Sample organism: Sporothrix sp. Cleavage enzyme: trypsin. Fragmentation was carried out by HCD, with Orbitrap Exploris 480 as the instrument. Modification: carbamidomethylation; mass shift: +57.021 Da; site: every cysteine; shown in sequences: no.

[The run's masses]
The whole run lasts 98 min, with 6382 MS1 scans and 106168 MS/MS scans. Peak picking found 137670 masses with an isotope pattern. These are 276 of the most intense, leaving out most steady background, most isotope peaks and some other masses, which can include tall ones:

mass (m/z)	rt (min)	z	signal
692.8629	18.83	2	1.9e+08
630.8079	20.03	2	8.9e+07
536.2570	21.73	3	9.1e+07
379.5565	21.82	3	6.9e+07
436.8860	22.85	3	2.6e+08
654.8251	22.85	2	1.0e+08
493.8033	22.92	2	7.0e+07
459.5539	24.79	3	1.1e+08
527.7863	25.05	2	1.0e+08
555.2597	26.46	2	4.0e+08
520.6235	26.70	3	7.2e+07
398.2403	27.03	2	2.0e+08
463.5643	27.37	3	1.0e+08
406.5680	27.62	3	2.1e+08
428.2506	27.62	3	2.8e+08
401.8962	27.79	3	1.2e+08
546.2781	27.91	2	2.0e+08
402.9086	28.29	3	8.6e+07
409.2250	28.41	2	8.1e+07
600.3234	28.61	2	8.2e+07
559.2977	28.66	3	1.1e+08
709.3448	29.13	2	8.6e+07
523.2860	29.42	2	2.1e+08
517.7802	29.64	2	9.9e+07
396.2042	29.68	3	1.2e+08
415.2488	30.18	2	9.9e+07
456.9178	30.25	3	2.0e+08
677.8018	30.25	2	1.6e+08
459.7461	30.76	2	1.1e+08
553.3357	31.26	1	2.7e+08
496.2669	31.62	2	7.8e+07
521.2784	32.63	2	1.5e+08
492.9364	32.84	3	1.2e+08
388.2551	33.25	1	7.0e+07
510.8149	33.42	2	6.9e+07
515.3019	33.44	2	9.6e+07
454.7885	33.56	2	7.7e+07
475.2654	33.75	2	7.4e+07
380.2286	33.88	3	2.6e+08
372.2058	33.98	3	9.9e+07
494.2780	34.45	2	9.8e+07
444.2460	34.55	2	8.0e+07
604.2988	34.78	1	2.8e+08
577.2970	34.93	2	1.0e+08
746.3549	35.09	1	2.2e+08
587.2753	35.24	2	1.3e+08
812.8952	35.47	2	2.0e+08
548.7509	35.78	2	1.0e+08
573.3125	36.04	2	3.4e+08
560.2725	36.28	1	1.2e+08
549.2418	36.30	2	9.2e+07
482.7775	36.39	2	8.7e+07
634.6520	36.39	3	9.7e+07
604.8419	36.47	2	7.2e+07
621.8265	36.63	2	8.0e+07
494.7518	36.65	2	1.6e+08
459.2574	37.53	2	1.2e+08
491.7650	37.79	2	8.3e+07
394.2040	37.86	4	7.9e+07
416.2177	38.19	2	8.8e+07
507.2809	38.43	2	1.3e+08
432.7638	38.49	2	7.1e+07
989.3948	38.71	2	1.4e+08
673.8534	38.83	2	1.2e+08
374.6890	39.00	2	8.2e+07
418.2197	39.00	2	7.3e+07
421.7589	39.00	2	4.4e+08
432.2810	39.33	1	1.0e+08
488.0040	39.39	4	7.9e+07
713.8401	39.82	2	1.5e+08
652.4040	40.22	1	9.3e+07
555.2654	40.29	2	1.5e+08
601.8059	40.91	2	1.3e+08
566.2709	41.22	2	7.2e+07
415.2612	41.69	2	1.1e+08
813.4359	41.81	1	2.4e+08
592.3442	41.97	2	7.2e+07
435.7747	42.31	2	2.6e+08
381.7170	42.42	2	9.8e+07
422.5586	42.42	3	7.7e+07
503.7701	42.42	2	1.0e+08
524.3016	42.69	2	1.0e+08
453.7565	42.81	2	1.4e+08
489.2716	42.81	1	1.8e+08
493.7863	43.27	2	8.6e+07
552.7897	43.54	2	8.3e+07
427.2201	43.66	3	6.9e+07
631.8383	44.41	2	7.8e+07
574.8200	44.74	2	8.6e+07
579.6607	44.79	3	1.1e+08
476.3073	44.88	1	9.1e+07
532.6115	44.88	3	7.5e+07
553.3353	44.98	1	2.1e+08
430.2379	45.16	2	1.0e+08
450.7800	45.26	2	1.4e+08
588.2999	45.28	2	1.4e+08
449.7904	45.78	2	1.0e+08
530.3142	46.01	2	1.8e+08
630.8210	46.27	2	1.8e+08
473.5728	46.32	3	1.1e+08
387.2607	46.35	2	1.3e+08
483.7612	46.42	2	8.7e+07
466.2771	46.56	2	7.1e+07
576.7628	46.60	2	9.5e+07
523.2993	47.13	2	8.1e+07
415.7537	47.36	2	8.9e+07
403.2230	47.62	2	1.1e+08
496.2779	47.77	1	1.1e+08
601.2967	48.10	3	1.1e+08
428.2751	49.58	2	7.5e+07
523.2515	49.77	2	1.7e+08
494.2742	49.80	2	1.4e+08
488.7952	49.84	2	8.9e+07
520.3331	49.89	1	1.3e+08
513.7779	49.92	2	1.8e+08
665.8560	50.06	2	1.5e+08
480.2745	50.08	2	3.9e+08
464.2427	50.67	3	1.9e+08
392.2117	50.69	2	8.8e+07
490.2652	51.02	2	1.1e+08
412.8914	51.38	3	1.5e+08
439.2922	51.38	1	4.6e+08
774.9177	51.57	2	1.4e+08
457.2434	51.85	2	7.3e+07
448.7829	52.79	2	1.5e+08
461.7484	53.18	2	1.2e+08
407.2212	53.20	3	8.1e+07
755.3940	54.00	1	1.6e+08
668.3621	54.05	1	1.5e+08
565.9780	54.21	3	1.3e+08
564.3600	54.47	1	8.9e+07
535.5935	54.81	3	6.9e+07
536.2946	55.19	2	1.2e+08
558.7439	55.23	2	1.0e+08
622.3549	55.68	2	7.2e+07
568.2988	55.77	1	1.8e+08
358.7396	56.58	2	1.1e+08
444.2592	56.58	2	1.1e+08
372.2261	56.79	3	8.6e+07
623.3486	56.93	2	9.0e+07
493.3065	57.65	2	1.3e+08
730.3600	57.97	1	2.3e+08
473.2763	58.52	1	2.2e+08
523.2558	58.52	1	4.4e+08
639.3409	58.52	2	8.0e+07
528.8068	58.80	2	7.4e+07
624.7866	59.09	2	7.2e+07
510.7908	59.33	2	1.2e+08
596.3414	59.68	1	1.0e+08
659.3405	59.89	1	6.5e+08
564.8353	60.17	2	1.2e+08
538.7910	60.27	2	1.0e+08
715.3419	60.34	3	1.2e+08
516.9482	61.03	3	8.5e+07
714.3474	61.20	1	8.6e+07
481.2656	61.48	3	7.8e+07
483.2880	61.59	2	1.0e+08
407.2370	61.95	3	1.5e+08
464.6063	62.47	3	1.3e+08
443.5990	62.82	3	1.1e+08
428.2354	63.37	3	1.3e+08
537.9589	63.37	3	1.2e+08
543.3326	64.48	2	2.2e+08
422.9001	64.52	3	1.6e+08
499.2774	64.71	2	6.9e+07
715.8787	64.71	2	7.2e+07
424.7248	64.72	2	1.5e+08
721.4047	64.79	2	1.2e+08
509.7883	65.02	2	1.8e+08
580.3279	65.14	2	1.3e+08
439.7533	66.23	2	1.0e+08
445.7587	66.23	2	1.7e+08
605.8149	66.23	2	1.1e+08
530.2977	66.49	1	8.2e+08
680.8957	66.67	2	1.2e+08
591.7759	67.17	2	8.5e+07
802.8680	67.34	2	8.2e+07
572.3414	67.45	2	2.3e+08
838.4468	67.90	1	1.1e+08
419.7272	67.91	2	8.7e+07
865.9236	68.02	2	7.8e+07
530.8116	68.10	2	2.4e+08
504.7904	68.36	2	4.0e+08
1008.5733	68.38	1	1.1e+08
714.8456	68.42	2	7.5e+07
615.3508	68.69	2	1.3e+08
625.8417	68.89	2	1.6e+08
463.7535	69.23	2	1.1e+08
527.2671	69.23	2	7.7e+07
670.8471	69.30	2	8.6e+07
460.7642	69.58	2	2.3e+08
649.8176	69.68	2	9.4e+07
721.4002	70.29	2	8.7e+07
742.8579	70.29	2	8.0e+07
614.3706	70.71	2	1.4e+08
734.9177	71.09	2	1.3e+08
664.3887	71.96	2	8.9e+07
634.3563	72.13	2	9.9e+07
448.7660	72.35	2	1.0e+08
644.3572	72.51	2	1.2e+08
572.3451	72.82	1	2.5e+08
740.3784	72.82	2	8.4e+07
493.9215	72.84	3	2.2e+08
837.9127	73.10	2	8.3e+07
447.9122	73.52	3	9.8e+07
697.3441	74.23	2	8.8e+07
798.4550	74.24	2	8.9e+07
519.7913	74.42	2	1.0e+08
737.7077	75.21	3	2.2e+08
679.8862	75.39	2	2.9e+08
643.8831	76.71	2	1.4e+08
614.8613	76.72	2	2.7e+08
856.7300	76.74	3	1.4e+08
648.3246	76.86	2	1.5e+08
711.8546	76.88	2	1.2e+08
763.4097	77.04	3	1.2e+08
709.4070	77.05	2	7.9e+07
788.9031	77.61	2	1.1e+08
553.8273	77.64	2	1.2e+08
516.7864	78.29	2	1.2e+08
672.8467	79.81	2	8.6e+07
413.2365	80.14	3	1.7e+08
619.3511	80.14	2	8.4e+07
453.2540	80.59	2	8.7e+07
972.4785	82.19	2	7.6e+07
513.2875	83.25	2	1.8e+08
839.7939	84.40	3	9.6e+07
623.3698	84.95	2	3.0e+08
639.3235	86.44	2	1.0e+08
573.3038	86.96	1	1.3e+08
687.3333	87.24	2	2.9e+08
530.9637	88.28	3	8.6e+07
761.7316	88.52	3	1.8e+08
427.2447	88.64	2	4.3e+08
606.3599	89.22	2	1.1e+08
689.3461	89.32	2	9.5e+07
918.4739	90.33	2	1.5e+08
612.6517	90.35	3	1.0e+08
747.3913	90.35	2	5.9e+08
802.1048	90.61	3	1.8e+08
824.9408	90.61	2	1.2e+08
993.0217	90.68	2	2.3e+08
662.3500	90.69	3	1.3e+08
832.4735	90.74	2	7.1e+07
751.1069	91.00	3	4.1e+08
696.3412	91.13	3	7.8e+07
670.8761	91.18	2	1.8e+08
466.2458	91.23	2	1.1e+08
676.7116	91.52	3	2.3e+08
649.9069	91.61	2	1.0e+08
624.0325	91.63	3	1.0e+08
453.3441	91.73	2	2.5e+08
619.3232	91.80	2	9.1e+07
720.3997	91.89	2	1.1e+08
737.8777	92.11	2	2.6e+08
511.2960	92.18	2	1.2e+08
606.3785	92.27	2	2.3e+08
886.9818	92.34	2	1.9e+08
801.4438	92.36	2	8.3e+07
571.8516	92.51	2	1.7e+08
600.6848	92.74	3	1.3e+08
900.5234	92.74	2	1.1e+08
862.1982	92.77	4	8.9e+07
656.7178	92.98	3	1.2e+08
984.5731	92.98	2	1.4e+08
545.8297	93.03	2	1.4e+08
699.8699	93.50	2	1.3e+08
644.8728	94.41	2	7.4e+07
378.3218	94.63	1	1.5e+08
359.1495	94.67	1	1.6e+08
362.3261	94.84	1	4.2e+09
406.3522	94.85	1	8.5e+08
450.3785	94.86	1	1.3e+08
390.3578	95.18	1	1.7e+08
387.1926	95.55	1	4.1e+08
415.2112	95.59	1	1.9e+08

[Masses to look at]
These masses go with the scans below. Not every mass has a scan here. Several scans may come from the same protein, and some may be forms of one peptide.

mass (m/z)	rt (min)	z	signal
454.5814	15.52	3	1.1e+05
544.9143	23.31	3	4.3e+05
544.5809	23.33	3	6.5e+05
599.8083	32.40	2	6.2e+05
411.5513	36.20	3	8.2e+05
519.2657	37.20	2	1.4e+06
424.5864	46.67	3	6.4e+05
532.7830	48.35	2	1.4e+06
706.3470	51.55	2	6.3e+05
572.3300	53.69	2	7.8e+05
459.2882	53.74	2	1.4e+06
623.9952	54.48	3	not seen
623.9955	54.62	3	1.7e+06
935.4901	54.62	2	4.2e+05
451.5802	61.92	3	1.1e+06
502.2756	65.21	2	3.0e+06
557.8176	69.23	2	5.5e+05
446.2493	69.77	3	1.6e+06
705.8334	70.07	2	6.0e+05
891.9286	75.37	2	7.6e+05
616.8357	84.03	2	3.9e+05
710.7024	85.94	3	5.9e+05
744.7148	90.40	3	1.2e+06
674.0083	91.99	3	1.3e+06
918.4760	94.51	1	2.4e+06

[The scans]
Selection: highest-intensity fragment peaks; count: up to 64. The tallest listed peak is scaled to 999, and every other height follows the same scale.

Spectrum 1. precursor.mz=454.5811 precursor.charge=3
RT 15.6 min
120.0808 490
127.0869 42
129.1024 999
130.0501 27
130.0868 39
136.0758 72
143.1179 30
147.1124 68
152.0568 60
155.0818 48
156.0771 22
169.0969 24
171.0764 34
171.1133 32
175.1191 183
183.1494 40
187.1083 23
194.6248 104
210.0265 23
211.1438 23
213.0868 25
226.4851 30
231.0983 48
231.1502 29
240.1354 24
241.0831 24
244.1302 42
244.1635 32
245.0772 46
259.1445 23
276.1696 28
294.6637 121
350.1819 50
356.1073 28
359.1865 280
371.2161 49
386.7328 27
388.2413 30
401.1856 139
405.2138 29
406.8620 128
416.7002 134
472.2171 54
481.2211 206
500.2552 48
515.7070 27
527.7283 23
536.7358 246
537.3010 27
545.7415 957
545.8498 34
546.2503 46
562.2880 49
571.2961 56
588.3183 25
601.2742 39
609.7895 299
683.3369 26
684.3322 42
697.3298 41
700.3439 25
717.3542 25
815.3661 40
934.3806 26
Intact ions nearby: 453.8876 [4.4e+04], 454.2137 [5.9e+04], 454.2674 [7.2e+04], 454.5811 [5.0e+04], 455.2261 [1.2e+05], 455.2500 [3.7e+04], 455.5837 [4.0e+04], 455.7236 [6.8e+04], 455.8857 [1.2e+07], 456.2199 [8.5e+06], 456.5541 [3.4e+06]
Ranking:
1. ASRQQQPQPPPK (low, 50%)
2. something else (low, 50%)
Source protein: DH domain-containing protein (SEPCBS57363_000717, A0ABP0D7T4, Sporothrix epigloea), if the peptide is right
Annotation: 129.1024 is y1-H2O, 130.0868 is y1-NH3, 147.1124 is y1, 171.1133 is y3^2, 244.1635 is y2, 350.1819 is b6^2, 571.2961 is b5

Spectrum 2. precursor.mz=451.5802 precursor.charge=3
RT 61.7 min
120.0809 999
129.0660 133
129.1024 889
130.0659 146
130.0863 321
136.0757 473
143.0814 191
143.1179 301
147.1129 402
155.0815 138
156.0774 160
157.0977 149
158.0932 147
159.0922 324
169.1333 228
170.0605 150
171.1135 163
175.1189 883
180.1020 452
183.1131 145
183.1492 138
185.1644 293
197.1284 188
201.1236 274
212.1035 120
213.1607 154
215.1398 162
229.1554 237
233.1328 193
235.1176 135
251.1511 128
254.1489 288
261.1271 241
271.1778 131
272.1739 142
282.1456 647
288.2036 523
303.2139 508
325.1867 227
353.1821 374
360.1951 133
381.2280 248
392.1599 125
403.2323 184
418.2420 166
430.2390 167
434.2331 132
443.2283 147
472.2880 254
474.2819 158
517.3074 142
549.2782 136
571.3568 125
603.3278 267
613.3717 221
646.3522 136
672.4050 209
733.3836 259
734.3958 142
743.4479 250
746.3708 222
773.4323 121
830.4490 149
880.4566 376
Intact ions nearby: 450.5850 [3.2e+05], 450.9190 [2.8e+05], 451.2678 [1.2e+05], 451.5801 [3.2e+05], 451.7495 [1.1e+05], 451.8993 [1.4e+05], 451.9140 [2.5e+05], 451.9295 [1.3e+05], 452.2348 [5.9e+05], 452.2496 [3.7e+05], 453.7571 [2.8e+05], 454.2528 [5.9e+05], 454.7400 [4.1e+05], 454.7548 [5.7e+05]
Ranking:
1. IM(ox)LVFSEVDKR (very high, 99%)
Source protein: Subunit of heteropentameric Replication factor C (RF-C) (RFC2, A0ABP0BV14, Sporothrix eucalyptigena)
Annotation: 120.0809 is immonium F, 158.0932 is y1-NH3, 175.1189 is y1, 197.1284 is b2-CH4SO, 233.1328 is a2, 261.1271 is b2, 303.2139 is y2, 360.1951 is int. M(ox)LV, 418.2420 is y3, 517.3074 is y4, 646.3522 is y5, 733.3836 is y6, 880.4566 is y7

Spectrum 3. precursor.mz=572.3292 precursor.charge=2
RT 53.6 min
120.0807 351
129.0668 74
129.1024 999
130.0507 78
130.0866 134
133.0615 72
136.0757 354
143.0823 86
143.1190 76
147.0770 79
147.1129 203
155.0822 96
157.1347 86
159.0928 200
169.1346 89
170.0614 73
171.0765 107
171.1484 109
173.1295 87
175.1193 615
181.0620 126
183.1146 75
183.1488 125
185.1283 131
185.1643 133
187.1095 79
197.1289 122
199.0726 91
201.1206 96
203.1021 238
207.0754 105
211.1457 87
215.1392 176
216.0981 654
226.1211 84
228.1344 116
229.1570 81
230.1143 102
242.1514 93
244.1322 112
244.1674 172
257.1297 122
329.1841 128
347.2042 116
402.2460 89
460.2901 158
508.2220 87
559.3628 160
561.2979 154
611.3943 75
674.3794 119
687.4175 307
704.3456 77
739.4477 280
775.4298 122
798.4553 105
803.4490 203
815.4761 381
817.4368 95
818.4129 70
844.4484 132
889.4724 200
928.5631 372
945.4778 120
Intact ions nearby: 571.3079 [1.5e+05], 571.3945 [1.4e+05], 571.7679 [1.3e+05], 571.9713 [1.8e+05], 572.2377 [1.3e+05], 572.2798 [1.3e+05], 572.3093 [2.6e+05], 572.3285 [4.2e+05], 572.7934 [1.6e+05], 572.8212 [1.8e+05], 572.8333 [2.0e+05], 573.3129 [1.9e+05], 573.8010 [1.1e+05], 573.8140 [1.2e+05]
Ranking:
1. SQLQQVLATR (very high, 99%)
Source protein: Nuclear mRNA export, poly(A)+RNA binding protein (MEX67, A0ABP0D0U6, Sporothrix eucalyptigena)
Annotation: 175.1193 is y1, 199.0726 is b2-NH3, 216.0981 is b2, 329.1841 is b3, 347.2042 is y3, 460.2901 is y4, 559.3628 is y5, 687.4175 is y6, 798.4553 is y7-NH3, 815.4761 is y7, 928.5631 is y8

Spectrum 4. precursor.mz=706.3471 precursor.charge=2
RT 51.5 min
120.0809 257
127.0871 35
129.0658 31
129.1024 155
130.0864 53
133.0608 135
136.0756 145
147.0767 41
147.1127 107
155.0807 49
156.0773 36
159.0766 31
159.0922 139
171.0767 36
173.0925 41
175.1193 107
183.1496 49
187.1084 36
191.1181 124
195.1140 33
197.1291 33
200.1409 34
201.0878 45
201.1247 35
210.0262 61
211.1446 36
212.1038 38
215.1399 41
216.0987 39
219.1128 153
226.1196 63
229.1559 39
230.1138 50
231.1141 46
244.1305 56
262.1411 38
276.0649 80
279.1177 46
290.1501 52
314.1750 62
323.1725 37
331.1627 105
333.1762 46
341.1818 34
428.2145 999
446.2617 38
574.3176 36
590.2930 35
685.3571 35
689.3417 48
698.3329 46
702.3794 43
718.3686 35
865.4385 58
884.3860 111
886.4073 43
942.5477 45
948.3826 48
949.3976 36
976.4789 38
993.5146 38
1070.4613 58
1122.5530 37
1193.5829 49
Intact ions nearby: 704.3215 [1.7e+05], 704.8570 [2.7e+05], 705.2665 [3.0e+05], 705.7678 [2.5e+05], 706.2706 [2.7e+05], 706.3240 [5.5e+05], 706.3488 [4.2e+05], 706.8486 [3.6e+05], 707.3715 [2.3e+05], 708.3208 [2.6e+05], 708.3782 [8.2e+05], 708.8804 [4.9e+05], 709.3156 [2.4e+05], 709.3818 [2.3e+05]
Ranking:
1. FAAEQYQQLADK (very high, 99%)
Source protein: Uncharacterized protein (SEUCBS140593_003331, A0ABP0BEX3, Sporothrix eucalyptigena)
Annotation: 120.0809 is immonium F, 129.1024 is y1-H2O, 130.0864 is y1-NH3, 136.0756 is immonium Y, 147.1127 is y1, 191.1181 is a2, 219.1128 is b2, 244.1305 is y2-H2O, 262.1411 is y2, 290.1501 is b3, 333.1762 is y3, 428.2145 is int. QLAD, 446.2617 is y4, 574.3176 is y5, 685.3571 is y6-NH3, 702.3794 is y6, 865.4385 is y7, 949.3976 is b8-NH3, 976.4789 is y8-NH3, 993.5146 is y8, 1122.5530 is y9, 1193.5829 is y10

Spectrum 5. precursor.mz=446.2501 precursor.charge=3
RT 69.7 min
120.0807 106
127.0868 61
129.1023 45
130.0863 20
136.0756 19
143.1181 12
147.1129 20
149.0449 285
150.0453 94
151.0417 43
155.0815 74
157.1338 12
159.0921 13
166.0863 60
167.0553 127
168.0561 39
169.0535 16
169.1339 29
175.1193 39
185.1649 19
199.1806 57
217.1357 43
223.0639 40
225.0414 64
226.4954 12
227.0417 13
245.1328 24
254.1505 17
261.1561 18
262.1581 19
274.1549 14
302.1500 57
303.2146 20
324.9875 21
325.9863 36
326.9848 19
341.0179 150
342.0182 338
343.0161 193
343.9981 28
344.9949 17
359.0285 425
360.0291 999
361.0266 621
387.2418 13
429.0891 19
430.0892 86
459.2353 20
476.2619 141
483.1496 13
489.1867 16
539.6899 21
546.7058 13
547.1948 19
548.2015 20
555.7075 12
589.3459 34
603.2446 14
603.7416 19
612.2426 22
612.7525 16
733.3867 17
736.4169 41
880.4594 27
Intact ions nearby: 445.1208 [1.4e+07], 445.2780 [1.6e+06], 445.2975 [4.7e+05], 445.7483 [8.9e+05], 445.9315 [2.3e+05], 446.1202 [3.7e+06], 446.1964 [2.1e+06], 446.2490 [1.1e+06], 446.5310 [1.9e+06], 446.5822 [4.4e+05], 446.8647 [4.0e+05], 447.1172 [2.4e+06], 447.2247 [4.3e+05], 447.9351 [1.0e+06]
Against scan 2, this peptide measures about 15.99 Da lighter. The peaks in common include that scan's y1, y2, y6 and y7. Moved by the same mass: scan 2's b2 to 245.1328.
Ranking:
1. IMLVFSEVDKR (low, 60%)
2. something else (low, 40%)
Source protein: Subunit of heteropentameric Replication factor C (RF-C) (RFC2, A0ABP0BV14, Sporothrix eucalyptigena), if the peptide is right
Annotation: 120.0807 is immonium F, 175.1193 is y1, 217.1357 is a2, 245.1328 is b2, 303.2146 is y2, 733.3867 is y6, 880.4594 is y7

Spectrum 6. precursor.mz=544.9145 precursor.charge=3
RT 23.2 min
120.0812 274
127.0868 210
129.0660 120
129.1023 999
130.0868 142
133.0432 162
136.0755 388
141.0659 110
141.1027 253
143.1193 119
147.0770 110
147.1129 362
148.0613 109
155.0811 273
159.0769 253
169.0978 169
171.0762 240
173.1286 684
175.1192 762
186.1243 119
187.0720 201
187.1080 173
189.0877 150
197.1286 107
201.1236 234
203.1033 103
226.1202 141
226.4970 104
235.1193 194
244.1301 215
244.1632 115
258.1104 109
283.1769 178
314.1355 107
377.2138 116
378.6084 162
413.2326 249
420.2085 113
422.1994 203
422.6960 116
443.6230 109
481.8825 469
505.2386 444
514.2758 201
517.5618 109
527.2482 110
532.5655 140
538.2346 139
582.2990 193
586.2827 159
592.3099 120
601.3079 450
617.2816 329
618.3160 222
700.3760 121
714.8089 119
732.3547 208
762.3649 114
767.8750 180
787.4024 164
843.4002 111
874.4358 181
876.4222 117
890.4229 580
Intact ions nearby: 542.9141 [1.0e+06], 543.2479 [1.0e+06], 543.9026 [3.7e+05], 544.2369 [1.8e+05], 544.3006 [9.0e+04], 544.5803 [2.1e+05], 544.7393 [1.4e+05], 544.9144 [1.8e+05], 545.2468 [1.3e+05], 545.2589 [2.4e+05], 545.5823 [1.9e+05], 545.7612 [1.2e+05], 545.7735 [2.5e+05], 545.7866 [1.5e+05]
Ranking:
1. HPDTFCSSVSHTTR with an M+1 precursor (very high, 99%)
Source protein: guanylate kinase (GUK1, A0ABP0D9G1, Sporothrix epigloea)
Annotation: 120.0812 is immonium F, 133.0432 is immonium C(cam), 175.1192 is y1, 235.1193 is b2, 377.2138 is y3, 514.2758 is y4, 601.3079 is y5, 700.3760 is y6, 787.4024 is y7, 874.4358 is y8

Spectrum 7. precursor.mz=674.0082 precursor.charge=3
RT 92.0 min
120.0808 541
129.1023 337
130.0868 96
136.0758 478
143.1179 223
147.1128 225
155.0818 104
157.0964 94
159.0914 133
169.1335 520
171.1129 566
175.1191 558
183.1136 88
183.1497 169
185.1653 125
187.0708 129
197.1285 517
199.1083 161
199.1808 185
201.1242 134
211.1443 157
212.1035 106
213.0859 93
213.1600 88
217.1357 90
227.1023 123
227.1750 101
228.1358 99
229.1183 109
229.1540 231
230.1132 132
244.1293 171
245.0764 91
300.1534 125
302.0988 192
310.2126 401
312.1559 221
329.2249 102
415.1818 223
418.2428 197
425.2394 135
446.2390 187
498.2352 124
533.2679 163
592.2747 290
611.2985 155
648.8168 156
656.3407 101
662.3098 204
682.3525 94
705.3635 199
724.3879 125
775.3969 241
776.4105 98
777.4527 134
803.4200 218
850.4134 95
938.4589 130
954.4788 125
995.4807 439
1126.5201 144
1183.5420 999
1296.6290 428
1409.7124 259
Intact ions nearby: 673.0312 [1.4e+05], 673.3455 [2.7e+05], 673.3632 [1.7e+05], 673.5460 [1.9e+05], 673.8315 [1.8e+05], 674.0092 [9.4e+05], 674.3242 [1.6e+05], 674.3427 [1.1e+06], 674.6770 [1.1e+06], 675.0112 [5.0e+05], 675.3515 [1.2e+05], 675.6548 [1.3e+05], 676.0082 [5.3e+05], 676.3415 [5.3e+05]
Ranking:
1. LGEDPVLIGMGYLEDKDR (very high, 99%)
Source protein: Nuclear mRNA export, poly(A)+RNA binding protein (MEX67, A0ABP0D0U6, Sporothrix eucalyptigena)
Annotation: 136.0758 is immonium Y, 143.1179 is a2, 169.1335 is int. PV-CO, 171.1129 is b2, 175.1191 is y1, 185.1653 is int. VL-CO, 187.0708 is int. GE, 197.1285 is int. PV, 199.1808 is int. LI-CO, 213.0859 is int. DP, 213.1600 is int. VL, 227.1750 is int. LI, 244.1293 is int. DK, 245.0764 is int. ED, 300.1534 is b3, 302.0988 is int. GED, 310.2126 is int. PVL, 312.1559 is int. DPV, 415.1818 is b4, 418.2428 is y3, 425.2394 is int. DPVL, 533.2679 is y4, 592.2747 is y10^2, 611.2985 is b6, 648.8168 is y11^2, 662.3098 is y5, 705.3635 is y12^2, 724.3879 is b7, 775.3969 is y6, 803.4200 is y14^2, 938.4589 is y7, 995.4807 is y8, 1126.5201 is y9, 1183.5420 is y10, 1296.6290 is y11, 1409.7124 is y12

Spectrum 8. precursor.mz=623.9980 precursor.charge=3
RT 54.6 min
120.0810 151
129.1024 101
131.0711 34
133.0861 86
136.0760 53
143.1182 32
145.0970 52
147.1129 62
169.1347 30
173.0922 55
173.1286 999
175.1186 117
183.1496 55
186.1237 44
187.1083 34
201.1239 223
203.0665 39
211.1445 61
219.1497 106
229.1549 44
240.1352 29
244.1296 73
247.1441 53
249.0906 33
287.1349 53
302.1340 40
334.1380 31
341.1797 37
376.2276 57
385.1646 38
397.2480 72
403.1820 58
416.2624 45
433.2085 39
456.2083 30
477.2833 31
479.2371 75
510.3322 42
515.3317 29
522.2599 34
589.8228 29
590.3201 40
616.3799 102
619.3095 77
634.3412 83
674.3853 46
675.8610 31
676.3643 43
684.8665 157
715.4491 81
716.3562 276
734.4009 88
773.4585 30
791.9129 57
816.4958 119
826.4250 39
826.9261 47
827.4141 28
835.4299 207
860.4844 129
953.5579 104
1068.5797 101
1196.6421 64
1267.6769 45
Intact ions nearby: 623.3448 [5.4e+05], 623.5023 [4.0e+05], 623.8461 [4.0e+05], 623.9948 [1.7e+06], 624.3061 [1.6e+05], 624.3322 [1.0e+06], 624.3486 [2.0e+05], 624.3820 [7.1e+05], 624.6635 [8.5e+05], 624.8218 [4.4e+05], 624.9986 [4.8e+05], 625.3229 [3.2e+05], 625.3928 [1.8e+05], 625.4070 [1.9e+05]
Ranking:
1. SLSDVTAQDHTVTVLQR (very high, 99%)
Source protein: Subunit of heteropentameric Replication factor C (RF-C) (RFC2, A0ABP0BV14, Sporothrix eucalyptigena)
Annotation: 145.0970 is int. TA-CO, 173.0922 is int. TA, 173.1286 is a2, 175.1186 is y1, 201.1239 is b2, 203.0665 is int. SD, 302.1340 is int. SDV, 403.1820 is b4, 416.2624 is y3, 477.2833 is y8^2, 515.3317 is y4, 589.8228 is y10-H2O^2, 590.3201 is y10-H2O^2 iso1, 616.3799 is y5, 634.3412 is y11^2, 675.8610 is y12-H2O^2, 676.3643 is y12-H2O^2 iso1, 684.8665 is y12^2, 715.4491 is y6, 734.4009 is y13^2, 791.9129 is y14^2, 816.4958 is y7, 826.4250 is y15-H2O^2, 826.9261 is y15-H2O^2 iso1, 835.4299 is y15^2, 953.5579 is y8, 1068.5797 is y9, 1196.6421 is y10, 1267.6769 is y11

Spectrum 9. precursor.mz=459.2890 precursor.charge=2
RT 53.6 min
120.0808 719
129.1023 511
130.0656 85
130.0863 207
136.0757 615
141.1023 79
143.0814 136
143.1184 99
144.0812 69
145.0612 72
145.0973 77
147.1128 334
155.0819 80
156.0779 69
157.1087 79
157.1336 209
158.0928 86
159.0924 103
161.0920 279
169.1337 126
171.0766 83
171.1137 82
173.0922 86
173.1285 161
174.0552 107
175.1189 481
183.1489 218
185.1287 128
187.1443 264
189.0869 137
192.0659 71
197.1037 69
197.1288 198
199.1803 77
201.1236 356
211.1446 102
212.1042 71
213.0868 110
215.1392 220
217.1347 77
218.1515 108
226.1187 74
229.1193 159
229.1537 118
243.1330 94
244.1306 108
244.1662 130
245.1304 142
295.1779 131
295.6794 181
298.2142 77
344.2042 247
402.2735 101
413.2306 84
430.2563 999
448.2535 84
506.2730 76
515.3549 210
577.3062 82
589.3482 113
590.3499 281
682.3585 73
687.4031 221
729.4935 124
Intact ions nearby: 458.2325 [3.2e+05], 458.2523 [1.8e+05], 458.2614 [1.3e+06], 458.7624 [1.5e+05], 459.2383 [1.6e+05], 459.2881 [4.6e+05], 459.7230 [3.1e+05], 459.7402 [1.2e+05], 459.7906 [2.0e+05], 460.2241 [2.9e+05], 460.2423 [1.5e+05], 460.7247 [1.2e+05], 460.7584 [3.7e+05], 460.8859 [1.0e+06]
Ranking:
1. TSTILALAK (very high, 98%)
Source protein: Subunit of heteropentameric Replication factor C (RF-C) (RFC2, A0ABP0BV14, Sporothrix eucalyptigena)
Annotation: 129.1023 is y1-H2O, 130.0863 is y1-NH3, 147.1128 is y1, 161.0920 is a2, 171.0766 is b2-H2O, 189.0869 is b2, 201.1236 is y2-NH3, 218.1515 is y2, 402.2735 is y4, 515.3549 is y5, 729.4935 is y7

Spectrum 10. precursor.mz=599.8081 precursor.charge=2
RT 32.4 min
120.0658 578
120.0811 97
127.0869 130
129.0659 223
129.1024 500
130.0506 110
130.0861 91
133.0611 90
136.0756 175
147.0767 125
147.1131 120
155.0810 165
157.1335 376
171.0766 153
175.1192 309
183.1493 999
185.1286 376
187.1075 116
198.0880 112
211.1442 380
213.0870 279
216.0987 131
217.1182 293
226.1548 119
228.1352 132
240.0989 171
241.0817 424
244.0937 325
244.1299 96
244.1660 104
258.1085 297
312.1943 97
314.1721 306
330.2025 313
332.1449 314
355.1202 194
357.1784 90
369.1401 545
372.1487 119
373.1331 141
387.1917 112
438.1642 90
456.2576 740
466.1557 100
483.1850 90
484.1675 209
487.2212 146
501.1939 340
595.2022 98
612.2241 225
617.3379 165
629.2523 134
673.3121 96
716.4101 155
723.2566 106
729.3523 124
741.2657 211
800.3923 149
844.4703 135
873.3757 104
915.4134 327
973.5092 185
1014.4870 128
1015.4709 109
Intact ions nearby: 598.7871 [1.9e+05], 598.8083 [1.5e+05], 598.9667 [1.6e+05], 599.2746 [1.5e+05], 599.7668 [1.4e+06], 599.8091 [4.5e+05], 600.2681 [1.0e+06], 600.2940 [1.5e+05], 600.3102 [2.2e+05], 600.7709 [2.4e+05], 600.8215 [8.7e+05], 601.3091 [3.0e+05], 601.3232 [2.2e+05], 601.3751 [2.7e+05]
Ranking:
1. ALVDASADPSPR (very high, 99%)
Source protein: Large ribosomal subunit protein mL44 (mrpl3, A0ABP0DWD4, Sporothrix epigloea)
Annotation: 157.1335 is a2, 175.1192 is y1, 185.1286 is b2, 456.2576 is y4, 729.3523 is y7, 800.3923 is y8, 915.4134 is y9, 1014.4870 is y10

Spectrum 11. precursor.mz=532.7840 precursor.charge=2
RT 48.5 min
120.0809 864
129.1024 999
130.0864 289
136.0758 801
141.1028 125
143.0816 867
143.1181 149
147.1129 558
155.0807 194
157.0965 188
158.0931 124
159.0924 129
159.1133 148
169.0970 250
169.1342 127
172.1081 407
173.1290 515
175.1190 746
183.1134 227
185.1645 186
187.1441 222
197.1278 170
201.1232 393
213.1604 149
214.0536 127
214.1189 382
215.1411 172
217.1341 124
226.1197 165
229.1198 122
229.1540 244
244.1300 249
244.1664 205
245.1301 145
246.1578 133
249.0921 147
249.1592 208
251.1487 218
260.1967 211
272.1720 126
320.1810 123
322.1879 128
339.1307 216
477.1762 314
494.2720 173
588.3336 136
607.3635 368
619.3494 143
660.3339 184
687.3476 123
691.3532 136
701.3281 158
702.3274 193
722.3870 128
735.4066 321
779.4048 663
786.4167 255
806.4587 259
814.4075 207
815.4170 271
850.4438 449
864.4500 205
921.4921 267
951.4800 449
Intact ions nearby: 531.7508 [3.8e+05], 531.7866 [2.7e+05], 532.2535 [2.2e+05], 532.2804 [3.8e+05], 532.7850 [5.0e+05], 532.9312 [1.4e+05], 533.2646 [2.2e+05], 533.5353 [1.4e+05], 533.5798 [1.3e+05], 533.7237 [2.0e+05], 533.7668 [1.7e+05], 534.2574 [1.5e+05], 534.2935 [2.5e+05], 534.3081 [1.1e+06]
Ranking:
1. AAAAGDLFTAR with an M+1 precursor (very high, 99%)
Source protein: Pyruvate decarboxylase (SEUCBS140593_008538, A0ABP0CMC8, Sporothrix eucalyptigena)
Annotation: 120.0809 is immonium F, 143.0816 is b2, 158.0931 is y1-NH3, 175.1190 is y1, 214.1189 is b3, 246.1578 is y2, 494.2720 is y4, 607.3635 is y5, 722.3870 is y6, 779.4048 is y7, 850.4438 is y8, 921.4921 is y9

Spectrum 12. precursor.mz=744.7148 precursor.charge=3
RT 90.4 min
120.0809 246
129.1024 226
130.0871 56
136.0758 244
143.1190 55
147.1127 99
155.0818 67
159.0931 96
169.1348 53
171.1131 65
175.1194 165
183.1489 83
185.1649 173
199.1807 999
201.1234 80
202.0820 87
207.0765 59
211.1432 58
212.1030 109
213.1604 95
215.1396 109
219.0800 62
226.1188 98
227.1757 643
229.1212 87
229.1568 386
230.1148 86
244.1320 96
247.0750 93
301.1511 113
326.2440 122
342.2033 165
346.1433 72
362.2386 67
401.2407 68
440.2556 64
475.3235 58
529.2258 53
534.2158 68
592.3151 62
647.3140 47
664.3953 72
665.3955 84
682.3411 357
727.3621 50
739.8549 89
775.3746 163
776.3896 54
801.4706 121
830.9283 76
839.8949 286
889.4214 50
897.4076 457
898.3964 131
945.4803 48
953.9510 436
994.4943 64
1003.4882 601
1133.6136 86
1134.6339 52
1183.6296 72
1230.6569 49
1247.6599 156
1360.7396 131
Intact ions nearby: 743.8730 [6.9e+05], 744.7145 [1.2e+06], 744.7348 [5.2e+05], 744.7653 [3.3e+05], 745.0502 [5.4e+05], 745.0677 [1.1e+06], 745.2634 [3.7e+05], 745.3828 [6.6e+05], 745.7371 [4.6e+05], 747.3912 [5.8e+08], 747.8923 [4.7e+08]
Ranking:
1. LIVLDEADSMTQDAQSALRR (high, 90%)
Source protein: Subunit of heteropentameric Replication factor C (RF-C) (RFC2, A0ABP0BV14, Sporothrix eucalyptigena)
Annotation: 175.1194 is y1, 185.1649 is int. IV-CO, 199.1807 is a2, 212.1030 is int. TQ-H2O, 213.1604 is int. IV, 219.0800 is int. SM, 227.1757 is b2, 230.1148 is int. TQ, 326.2440 is b3, 401.2407 is y7^2, 682.3411 is y12^2, 739.8549 is y13^2, 775.3746 is y14^2, 801.4706 is y7, 839.8949 is y15^2, 897.4076 is y16^2, 953.9510 is y17^2, 1003.4882 is y18^2

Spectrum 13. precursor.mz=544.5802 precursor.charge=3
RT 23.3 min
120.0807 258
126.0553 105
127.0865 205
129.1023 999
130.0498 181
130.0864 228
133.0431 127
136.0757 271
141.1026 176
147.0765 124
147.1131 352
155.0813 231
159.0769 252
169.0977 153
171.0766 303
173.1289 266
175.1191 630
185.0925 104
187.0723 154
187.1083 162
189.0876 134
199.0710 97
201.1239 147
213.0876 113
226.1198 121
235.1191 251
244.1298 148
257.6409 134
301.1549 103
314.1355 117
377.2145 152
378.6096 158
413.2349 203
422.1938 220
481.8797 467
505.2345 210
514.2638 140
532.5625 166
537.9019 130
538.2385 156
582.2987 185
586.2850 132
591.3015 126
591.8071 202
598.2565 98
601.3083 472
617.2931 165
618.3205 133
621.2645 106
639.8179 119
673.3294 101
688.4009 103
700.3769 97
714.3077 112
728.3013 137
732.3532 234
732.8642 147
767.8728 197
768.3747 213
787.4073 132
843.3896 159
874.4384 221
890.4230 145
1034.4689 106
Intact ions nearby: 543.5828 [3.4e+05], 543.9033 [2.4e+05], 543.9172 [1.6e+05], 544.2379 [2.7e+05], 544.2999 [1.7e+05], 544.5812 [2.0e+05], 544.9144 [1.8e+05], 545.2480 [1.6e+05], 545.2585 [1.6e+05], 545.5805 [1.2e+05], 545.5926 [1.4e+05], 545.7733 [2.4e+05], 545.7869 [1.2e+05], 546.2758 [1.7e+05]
Ranking:
1. HPDTFCSSVSHTTR (very high, 99%)
Source protein: guanylate kinase (GUK1, A0ABP0D9G1, Sporothrix epigloea)
Annotation: 120.0807 is immonium F, 133.0431 is immonium C(cam), 175.1191 is y1, 235.1191 is b2, 257.6409 is y4^2, 301.1549 is y5^2, 314.1355 is int. PDT, 377.2145 is y3, 598.2565 is b5, 601.3083 is y5, 700.3769 is y6, 787.4073 is y7, 874.4384 is y8, 1034.4689 is y9

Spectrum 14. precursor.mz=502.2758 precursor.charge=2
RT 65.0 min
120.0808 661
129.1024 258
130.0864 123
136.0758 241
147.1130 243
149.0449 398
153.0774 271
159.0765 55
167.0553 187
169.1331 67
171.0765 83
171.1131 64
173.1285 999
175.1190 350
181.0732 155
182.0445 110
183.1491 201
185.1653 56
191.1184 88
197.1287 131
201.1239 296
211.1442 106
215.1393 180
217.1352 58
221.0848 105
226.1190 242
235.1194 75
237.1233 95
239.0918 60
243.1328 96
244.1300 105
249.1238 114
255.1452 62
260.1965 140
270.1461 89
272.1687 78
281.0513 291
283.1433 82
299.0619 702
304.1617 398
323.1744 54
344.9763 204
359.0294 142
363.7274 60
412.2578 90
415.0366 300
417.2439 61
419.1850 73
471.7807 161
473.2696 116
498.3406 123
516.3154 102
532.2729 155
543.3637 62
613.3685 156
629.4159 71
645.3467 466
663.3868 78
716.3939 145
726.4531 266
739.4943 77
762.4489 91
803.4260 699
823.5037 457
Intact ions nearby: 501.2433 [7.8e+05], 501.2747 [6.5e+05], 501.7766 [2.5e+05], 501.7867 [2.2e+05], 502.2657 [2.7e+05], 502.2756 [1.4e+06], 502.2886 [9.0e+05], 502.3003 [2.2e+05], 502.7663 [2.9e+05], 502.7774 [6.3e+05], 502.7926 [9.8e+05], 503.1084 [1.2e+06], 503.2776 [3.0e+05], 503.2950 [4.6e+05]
Ranking:
1. SLSALLDER (very high, 99%)
Source protein: Peptide hydrolase (SEUCBS140593_000707, A0ABP0AS66, Sporothrix eucalyptigena)
Annotation: 173.1285 is a2, 175.1190 is y1, 201.1239 is b2, 270.1461 is b3-H2O, 304.1617 is y2, 419.1850 is y3, 532.2729 is y4, 716.3939 is y6, 803.4260 is y7

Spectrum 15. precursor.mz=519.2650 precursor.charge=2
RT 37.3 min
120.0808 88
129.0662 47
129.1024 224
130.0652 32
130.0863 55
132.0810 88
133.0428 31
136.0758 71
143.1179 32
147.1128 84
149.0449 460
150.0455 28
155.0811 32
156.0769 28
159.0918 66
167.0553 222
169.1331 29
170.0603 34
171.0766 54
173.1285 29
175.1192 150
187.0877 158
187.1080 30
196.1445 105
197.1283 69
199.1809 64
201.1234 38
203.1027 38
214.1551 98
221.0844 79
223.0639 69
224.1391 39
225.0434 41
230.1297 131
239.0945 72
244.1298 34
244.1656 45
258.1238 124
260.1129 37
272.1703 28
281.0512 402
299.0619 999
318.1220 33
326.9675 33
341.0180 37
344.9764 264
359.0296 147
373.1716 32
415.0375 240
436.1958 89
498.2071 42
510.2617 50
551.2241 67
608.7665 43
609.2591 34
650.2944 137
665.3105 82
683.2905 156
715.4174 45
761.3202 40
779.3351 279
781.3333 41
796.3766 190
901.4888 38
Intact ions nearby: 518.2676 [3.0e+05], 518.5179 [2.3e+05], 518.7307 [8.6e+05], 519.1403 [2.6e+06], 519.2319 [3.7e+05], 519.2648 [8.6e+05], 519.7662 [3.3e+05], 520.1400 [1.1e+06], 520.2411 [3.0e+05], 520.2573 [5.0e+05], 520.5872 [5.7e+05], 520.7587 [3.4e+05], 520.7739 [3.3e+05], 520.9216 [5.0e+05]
Ranking:
1. QILGQYCR (very high, 98%)
Source protein: Pyruvate decarboxylase (SEUCBS140593_008538, A0ABP0CMC8, Sporothrix eucalyptigena)
Annotation: 133.0428 is immonium C(cam), 136.0758 is immonium Y, 175.1192 is y1, 214.1551 is a2, 224.1391 is b2-H2O, 318.1220 is y2-NH3, 498.2071 is y3, 510.2617 is precursor-H2O^2, 683.2905 is y5, 779.3351 is y6-NH3, 796.3766 is y6

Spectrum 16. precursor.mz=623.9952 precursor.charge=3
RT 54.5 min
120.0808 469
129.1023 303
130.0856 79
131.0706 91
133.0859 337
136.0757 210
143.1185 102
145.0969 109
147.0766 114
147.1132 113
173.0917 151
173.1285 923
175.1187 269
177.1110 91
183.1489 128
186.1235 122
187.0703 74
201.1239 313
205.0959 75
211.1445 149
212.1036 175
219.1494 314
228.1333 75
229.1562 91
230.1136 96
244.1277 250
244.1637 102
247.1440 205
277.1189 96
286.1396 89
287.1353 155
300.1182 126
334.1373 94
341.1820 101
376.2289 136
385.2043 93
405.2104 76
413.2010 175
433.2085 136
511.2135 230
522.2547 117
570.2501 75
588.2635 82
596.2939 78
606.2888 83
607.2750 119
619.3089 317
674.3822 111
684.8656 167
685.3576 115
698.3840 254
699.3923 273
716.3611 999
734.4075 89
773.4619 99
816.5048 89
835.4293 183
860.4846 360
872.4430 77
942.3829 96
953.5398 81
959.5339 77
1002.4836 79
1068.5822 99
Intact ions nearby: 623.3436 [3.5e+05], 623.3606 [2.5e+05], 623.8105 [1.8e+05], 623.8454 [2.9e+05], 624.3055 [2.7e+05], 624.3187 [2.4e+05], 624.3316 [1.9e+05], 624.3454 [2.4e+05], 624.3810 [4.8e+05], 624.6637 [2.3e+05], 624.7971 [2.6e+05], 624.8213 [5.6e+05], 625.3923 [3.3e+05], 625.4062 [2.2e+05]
The same precursor as scan 8 and at about the same time. Shared peaks include scan 8's b2, y1, y7, y9, y12^2, y13^2 and y15^2.
Ranking:
1. SLSDVTAQDHTVTVLQR (high, 90%)
Source protein: Subunit of heteropentameric Replication factor C (RF-C) (RFC2, A0ABP0BV14, Sporothrix eucalyptigena)
Annotation: 173.1285 is a2, 175.1187 is y1, 201.1239 is b2, 684.8656 is y12^2, 734.4075 is y13^2, 816.5048 is y7, 835.4293 is y15^2, 1068.5822 is y9
Probable second peptide in the scan: VFEGVPPPYDK, charge 2, m/z 624.32; its peaks: 147.1132 is y1, 247.1440 is b2, 433.2085 is b4, 522.2547 is y4, 619.3089 is y5, 716.3611 is y6

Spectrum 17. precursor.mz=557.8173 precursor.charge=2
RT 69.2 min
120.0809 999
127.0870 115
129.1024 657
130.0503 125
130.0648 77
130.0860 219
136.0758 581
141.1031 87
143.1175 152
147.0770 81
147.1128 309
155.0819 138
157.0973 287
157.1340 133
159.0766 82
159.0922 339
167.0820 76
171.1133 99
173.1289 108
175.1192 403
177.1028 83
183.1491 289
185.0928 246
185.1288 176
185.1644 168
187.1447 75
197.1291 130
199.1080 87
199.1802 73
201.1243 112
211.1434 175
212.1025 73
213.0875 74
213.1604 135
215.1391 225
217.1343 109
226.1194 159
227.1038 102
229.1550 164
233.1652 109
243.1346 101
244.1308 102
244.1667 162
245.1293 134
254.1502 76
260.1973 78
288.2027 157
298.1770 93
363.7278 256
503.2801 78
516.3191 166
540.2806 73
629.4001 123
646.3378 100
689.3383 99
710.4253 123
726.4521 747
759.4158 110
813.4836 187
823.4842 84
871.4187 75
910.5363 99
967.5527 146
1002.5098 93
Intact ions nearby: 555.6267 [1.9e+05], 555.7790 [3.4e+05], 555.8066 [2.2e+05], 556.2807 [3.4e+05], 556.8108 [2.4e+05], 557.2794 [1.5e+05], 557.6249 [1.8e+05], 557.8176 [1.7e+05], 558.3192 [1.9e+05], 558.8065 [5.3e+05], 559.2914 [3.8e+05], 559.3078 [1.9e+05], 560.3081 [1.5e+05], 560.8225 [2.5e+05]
Ranking:
1. FGPSPLVEIR (very high, 99%)
Source protein: SET domain-containing protein (SEUCBS140593_009199, A0ABP0CW50, Sporothrix eucalyptigena)
Annotation: 120.0809 is immonium F, 175.1192 is y1, 177.1028 is a2, 288.2027 is y2, 298.1770 is int. SPL, 363.7278 is y6^2, 516.3191 is y4, 629.4001 is y5, 726.4521 is y6, 813.4836 is y7, 910.5363 is y8, 967.5527 is y9

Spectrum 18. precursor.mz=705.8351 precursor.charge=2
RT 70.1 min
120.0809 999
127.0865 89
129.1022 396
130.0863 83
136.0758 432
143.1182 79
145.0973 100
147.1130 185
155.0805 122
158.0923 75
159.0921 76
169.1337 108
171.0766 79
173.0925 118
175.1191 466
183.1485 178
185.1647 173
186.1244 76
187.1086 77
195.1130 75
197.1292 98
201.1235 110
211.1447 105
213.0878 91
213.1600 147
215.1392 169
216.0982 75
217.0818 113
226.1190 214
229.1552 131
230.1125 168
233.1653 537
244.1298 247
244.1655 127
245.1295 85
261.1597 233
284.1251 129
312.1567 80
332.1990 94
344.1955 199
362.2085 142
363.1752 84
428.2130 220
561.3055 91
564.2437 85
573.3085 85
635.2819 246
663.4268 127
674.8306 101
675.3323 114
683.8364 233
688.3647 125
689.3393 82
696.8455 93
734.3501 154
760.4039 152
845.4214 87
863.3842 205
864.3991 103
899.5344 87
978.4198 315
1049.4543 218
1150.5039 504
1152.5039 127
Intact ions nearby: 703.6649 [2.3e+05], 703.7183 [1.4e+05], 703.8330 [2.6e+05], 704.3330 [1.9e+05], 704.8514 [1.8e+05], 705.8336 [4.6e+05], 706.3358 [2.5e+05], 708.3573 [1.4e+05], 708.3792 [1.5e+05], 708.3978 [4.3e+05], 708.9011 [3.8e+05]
Ranking:
1. FLTADEVAEMER (very high, 99%)
Source protein: Transcriptional activator HAP2 (HAP2, A0ABP0BTK5, Sporothrix eucalyptigena)
Annotation: 120.0809 is immonium F, 145.0973 is int. TA-CO, 155.0805 is int. TA-H2O, 158.0923 is y1-NH3, 173.0925 is int. TA, 175.1191 is y1, 197.1292 is int. LT-H2O, 215.1392 is int. LT, 233.1653 is a2, 261.1597 is b2, 344.1955 is b3-H2O, 362.2085 is b3, 564.2437 is y4, 635.2819 is y5, 734.3501 is y6, 978.4198 is y8, 1049.4543 is y9, 1150.5039 is y10

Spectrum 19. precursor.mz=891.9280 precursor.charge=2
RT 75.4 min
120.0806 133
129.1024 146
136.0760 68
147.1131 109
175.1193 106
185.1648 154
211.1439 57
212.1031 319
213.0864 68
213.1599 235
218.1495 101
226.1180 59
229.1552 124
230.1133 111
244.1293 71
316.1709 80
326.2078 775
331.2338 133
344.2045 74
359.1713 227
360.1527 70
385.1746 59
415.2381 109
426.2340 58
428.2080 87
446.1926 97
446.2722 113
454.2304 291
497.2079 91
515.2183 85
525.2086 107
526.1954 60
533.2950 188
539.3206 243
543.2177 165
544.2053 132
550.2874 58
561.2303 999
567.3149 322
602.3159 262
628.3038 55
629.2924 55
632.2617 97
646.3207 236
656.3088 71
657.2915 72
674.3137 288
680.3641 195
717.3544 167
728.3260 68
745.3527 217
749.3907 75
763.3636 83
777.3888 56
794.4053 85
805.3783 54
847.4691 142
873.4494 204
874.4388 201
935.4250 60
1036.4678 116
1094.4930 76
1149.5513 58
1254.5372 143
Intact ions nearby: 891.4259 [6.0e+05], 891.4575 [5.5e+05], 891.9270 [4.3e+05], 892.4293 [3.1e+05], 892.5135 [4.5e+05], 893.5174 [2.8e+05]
Ranking:
1. VLMAICDETFPTADAK with an M+1 precursor (very high, 99%)
Source protein: Nuclear mRNA export, poly(A)+RNA binding protein (MEX67, A0ABP0D0U6, Sporothrix eucalyptigena)
Annotation: 120.0806 is immonium F, 129.1024 is y1-H2O, 147.1131 is y1, 185.1648 is a2, 213.1599 is b2, 218.1495 is y2, 344.2045 is b3, 415.2381 is b4, 602.3159 is y6, 749.3907 is y7, 1094.4930 is y10, 1254.5372 is y11

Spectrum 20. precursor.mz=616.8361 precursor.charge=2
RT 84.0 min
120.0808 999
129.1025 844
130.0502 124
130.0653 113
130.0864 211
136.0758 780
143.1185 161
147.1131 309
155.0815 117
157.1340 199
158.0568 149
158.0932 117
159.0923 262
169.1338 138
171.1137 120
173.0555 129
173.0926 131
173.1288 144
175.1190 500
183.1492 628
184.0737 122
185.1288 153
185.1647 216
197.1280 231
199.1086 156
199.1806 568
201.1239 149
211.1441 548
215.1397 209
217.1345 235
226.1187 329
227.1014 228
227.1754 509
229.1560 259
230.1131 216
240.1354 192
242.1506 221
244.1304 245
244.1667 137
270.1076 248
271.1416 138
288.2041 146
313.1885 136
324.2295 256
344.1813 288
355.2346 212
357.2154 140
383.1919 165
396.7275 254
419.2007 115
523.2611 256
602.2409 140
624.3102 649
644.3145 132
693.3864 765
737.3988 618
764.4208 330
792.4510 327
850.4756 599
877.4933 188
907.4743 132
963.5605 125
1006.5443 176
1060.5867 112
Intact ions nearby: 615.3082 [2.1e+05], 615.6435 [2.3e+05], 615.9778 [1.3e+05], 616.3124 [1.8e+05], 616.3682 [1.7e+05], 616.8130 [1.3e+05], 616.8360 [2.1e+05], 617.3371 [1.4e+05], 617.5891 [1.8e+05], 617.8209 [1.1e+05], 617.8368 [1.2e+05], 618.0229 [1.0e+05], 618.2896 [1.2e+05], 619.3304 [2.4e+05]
Ranking:
1. (carb)-EPLLITGYAGR (high, 90%)
Source protein: Pyruvate decarboxylase (SEUCBS140593_008538, A0ABP0CMC8, Sporothrix eucalyptigena)
Annotation: 136.0758 is immonium Y, 158.0932 is y1-NH3, 173.0555 is b1, 175.1190 is y1, 270.1076 is b2, 324.2295 is int. PLL, 383.1919 is b3, 523.2611 is y5, 624.3102 is y6, 737.3988 is y7, 850.4756 is y8, 963.5605 is y9

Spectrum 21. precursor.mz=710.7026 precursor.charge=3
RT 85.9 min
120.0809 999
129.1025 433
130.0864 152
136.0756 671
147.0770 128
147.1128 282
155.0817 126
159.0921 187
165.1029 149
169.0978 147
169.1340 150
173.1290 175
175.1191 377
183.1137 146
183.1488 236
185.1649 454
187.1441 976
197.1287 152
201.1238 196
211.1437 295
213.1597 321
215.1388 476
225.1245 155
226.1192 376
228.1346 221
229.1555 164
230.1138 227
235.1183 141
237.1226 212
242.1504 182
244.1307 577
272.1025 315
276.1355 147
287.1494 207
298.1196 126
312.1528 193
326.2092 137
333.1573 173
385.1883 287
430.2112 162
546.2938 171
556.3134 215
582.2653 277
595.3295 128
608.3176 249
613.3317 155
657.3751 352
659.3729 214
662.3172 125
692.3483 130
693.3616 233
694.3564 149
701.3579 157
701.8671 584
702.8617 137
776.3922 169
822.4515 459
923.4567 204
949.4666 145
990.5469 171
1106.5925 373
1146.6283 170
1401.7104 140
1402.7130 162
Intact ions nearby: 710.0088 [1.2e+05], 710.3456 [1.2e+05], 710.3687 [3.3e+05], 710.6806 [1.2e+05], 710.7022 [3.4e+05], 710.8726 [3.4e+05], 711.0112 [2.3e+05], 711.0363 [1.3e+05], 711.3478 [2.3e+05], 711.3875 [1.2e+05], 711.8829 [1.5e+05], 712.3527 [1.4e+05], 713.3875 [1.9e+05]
Ranking:
1. TLQASNLPHMLFYGPPGTGK with an M+1 precursor (high, 90%)
Source protein: Subunit of heteropentameric Replication factor C (RF-C) (RFC2, A0ABP0BV14, Sporothrix eucalyptigena)
Annotation: 120.0809 is immonium F, 129.1025 is y1-H2O, 130.0864 is y1-NH3, 136.0756 is immonium Y, 147.1128 is y1, 187.1441 is a2, 197.1287 is b2-H2O, 215.1388 is b2, 556.3134 is y6, 595.3295 is y7-H2O, 613.3317 is y7, 692.3483 is y13-H2O^2, 701.3579 is y13^2, 776.3922 is y8, 923.4567 is y9, 949.4666 is y18-NH3^2, 1401.7104 is y13, 1402.7130 is y13 iso1

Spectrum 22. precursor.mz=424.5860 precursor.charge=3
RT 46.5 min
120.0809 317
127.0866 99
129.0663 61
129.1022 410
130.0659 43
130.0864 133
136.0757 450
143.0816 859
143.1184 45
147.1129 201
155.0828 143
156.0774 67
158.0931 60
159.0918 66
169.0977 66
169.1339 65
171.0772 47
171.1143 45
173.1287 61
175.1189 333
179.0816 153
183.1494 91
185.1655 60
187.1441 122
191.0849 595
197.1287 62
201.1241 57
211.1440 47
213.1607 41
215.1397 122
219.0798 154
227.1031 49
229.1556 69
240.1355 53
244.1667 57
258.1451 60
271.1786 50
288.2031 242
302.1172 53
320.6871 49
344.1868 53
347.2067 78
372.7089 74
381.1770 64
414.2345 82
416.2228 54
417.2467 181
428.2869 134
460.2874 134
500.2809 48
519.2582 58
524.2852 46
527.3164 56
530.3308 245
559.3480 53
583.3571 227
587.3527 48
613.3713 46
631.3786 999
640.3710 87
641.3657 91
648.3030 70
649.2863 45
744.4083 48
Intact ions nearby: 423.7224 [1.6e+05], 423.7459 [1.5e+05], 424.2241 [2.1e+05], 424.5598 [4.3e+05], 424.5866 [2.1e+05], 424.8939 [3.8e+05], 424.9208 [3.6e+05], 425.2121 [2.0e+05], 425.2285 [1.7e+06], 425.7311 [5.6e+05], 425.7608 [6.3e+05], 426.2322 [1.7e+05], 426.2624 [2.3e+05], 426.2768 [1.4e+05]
Against scan 3, the neutral mass is about 128.09 Da heavier. Recurring here: that scan's y1, y3 and y4. Shifted by that mass: scan 3's b2 to 344.1868 (b3 here).
Ranking:
1. KSQLQQVLATR (high, 90%)
Source protein: Nuclear mRNA export, poly(A)+RNA binding protein (MEX67, A0ABP0D0U6, Sporothrix eucalyptigena)
Annotation: 158.0931 is y1-NH3, 175.1189 is y1, 271.1786 is y5-H2O^2, 344.1868 is b3, 347.2067 is y3, 460.2874 is y4, 559.3480 is y5
Probable second peptide in the scan: LKGDLPEGWEK, charge 3, m/z 424.56; its peaks: 147.1129 is y1, 414.2345 is b4, 519.2582 is y4, 527.3164 is b5, 648.3030 is y5

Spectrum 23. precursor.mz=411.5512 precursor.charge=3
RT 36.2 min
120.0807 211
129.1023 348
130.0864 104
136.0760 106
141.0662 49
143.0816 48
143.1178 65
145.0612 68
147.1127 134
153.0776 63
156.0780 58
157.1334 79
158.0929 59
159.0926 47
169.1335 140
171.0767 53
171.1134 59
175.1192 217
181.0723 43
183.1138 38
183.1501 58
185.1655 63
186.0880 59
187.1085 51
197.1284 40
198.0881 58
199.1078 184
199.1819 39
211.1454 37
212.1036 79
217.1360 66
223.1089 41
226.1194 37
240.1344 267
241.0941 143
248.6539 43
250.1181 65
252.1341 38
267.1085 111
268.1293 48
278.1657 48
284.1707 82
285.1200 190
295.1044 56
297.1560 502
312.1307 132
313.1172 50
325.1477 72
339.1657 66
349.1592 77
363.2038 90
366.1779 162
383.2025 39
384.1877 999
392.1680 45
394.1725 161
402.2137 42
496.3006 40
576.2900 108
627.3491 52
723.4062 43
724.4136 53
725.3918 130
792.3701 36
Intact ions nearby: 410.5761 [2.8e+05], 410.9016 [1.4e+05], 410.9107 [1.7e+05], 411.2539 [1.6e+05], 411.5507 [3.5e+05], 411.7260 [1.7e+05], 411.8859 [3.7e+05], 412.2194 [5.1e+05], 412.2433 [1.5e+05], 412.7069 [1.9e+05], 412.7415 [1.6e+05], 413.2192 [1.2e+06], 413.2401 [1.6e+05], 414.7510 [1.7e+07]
Ranking:
1. (carb)-HPNLTTELHK (low, 40%)
2. something else (low, 60%)
Source protein: Nuclear mRNA export, poly(A)+RNA binding protein (MEX67, A0ABP0D0U6, Sporothrix eucalyptigena), if the peptide is right
Annotation: 129.1023 is y1-H2O, 130.0864 is y1-NH3, 147.1127 is y1, 153.0776 is a1, 181.0723 is b1, 284.1707 is y2, 392.1680 is b3, 627.3491 is y5

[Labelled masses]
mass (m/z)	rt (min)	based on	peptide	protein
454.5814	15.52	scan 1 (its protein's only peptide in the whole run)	ASRQQQPQPPPK (only a guess)	DH domain-containing protein (A0ABP0D7T4), if the peptide is right (rests on one peptide)
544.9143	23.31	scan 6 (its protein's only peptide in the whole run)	HPDTFCSSVSHTTR with an M+1 precursor	GUK1 (rests on one peptide)
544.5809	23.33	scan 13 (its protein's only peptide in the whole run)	HPDTFCSSVSHTTR	GUK1 (rests on one peptide)
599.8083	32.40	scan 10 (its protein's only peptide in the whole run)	ALVDASADPSPR	mrpl3 (rests on one peptide)
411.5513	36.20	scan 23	(carb)-HPNLTTELHK (only a guess)	MEX67, if the peptide is right
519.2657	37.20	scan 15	QILGQYCR	Pyruvate decarboxylase (A0ABP0CMC8)
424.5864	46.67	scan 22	KSQLQQVLATR	MEX67
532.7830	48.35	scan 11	AAAAGDLFTAR with an M+1 precursor	Pyruvate decarboxylase (A0ABP0CMC8)
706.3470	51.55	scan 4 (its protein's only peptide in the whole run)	FAAEQYQQLADK	Uncharacterized protein (A0ABP0BEX3) (rests on one peptide)
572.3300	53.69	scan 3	SQLQQVLATR	MEX67
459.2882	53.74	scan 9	TSTILALAK	RFC2
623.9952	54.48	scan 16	SLSDVTAQDHTVTVLQR	RFC2
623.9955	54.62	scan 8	SLSDVTAQDHTVTVLQR	RFC2
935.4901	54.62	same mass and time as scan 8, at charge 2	SLSDVTAQDHTVTVLQR	RFC2
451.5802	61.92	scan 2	IM(ox)LVFSEVDKR	RFC2
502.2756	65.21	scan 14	SLSALLDER	Peptide hydrolase (A0ABP0AS66)
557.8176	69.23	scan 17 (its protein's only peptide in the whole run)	FGPSPLVEIR	SET domain-containing protein (A0ABP0CW50) (rests on one peptide)
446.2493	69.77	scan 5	IMLVFSEVDKR (uncertain)	RFC2, if the peptide is right
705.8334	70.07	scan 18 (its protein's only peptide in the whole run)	FLTADEVAEMER	HAP2 (rests on one peptide)
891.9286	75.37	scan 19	VLMAICDETFPTADAK with an M+1 precursor	MEX67
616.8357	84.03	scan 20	(carb)-EPLLITGYAGR	Pyruvate decarboxylase (A0ABP0CMC8)
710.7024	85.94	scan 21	TLQASNLPHMLFYGPPGTGK with an M+1 precursor	RFC2
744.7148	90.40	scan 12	LIVLDEADSMTQDAQSALRR	RFC2
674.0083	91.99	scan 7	LGEDPVLIGMGYLEDKDR	MEX67
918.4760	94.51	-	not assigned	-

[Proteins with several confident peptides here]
- Scans 2, 8, 9, 12, 16 and 21: 5 peptides of Subunit of heteropentameric Replication factor C (RF-C) (RFC2, A0ABP0BV14, Sporothrix eucalyptigena). These scans cover residues 43-88, 144-163 and 366-376 of its 401 residues. Scan 5 may belong here too.
- Scans 3, 7, 19 and 22: 4 peptides of Nuclear mRNA export, poly(A)+RNA binding protein (MEX67, A0ABP0D0U6, Sporothrix eucalyptigena). These scans cover residues 216-226, 239-256 and 263-278 of its 651 residues. Scan 23 may belong here too.
- Scans 11, 15 and 20: 3 peptides of Pyruvate decarboxylase (SEUCBS140593_008538, A0ABP0CMC8, Sporothrix eucalyptigena). These scans cover residues 249-256, 334-344 and 650-660 of its 694 residues.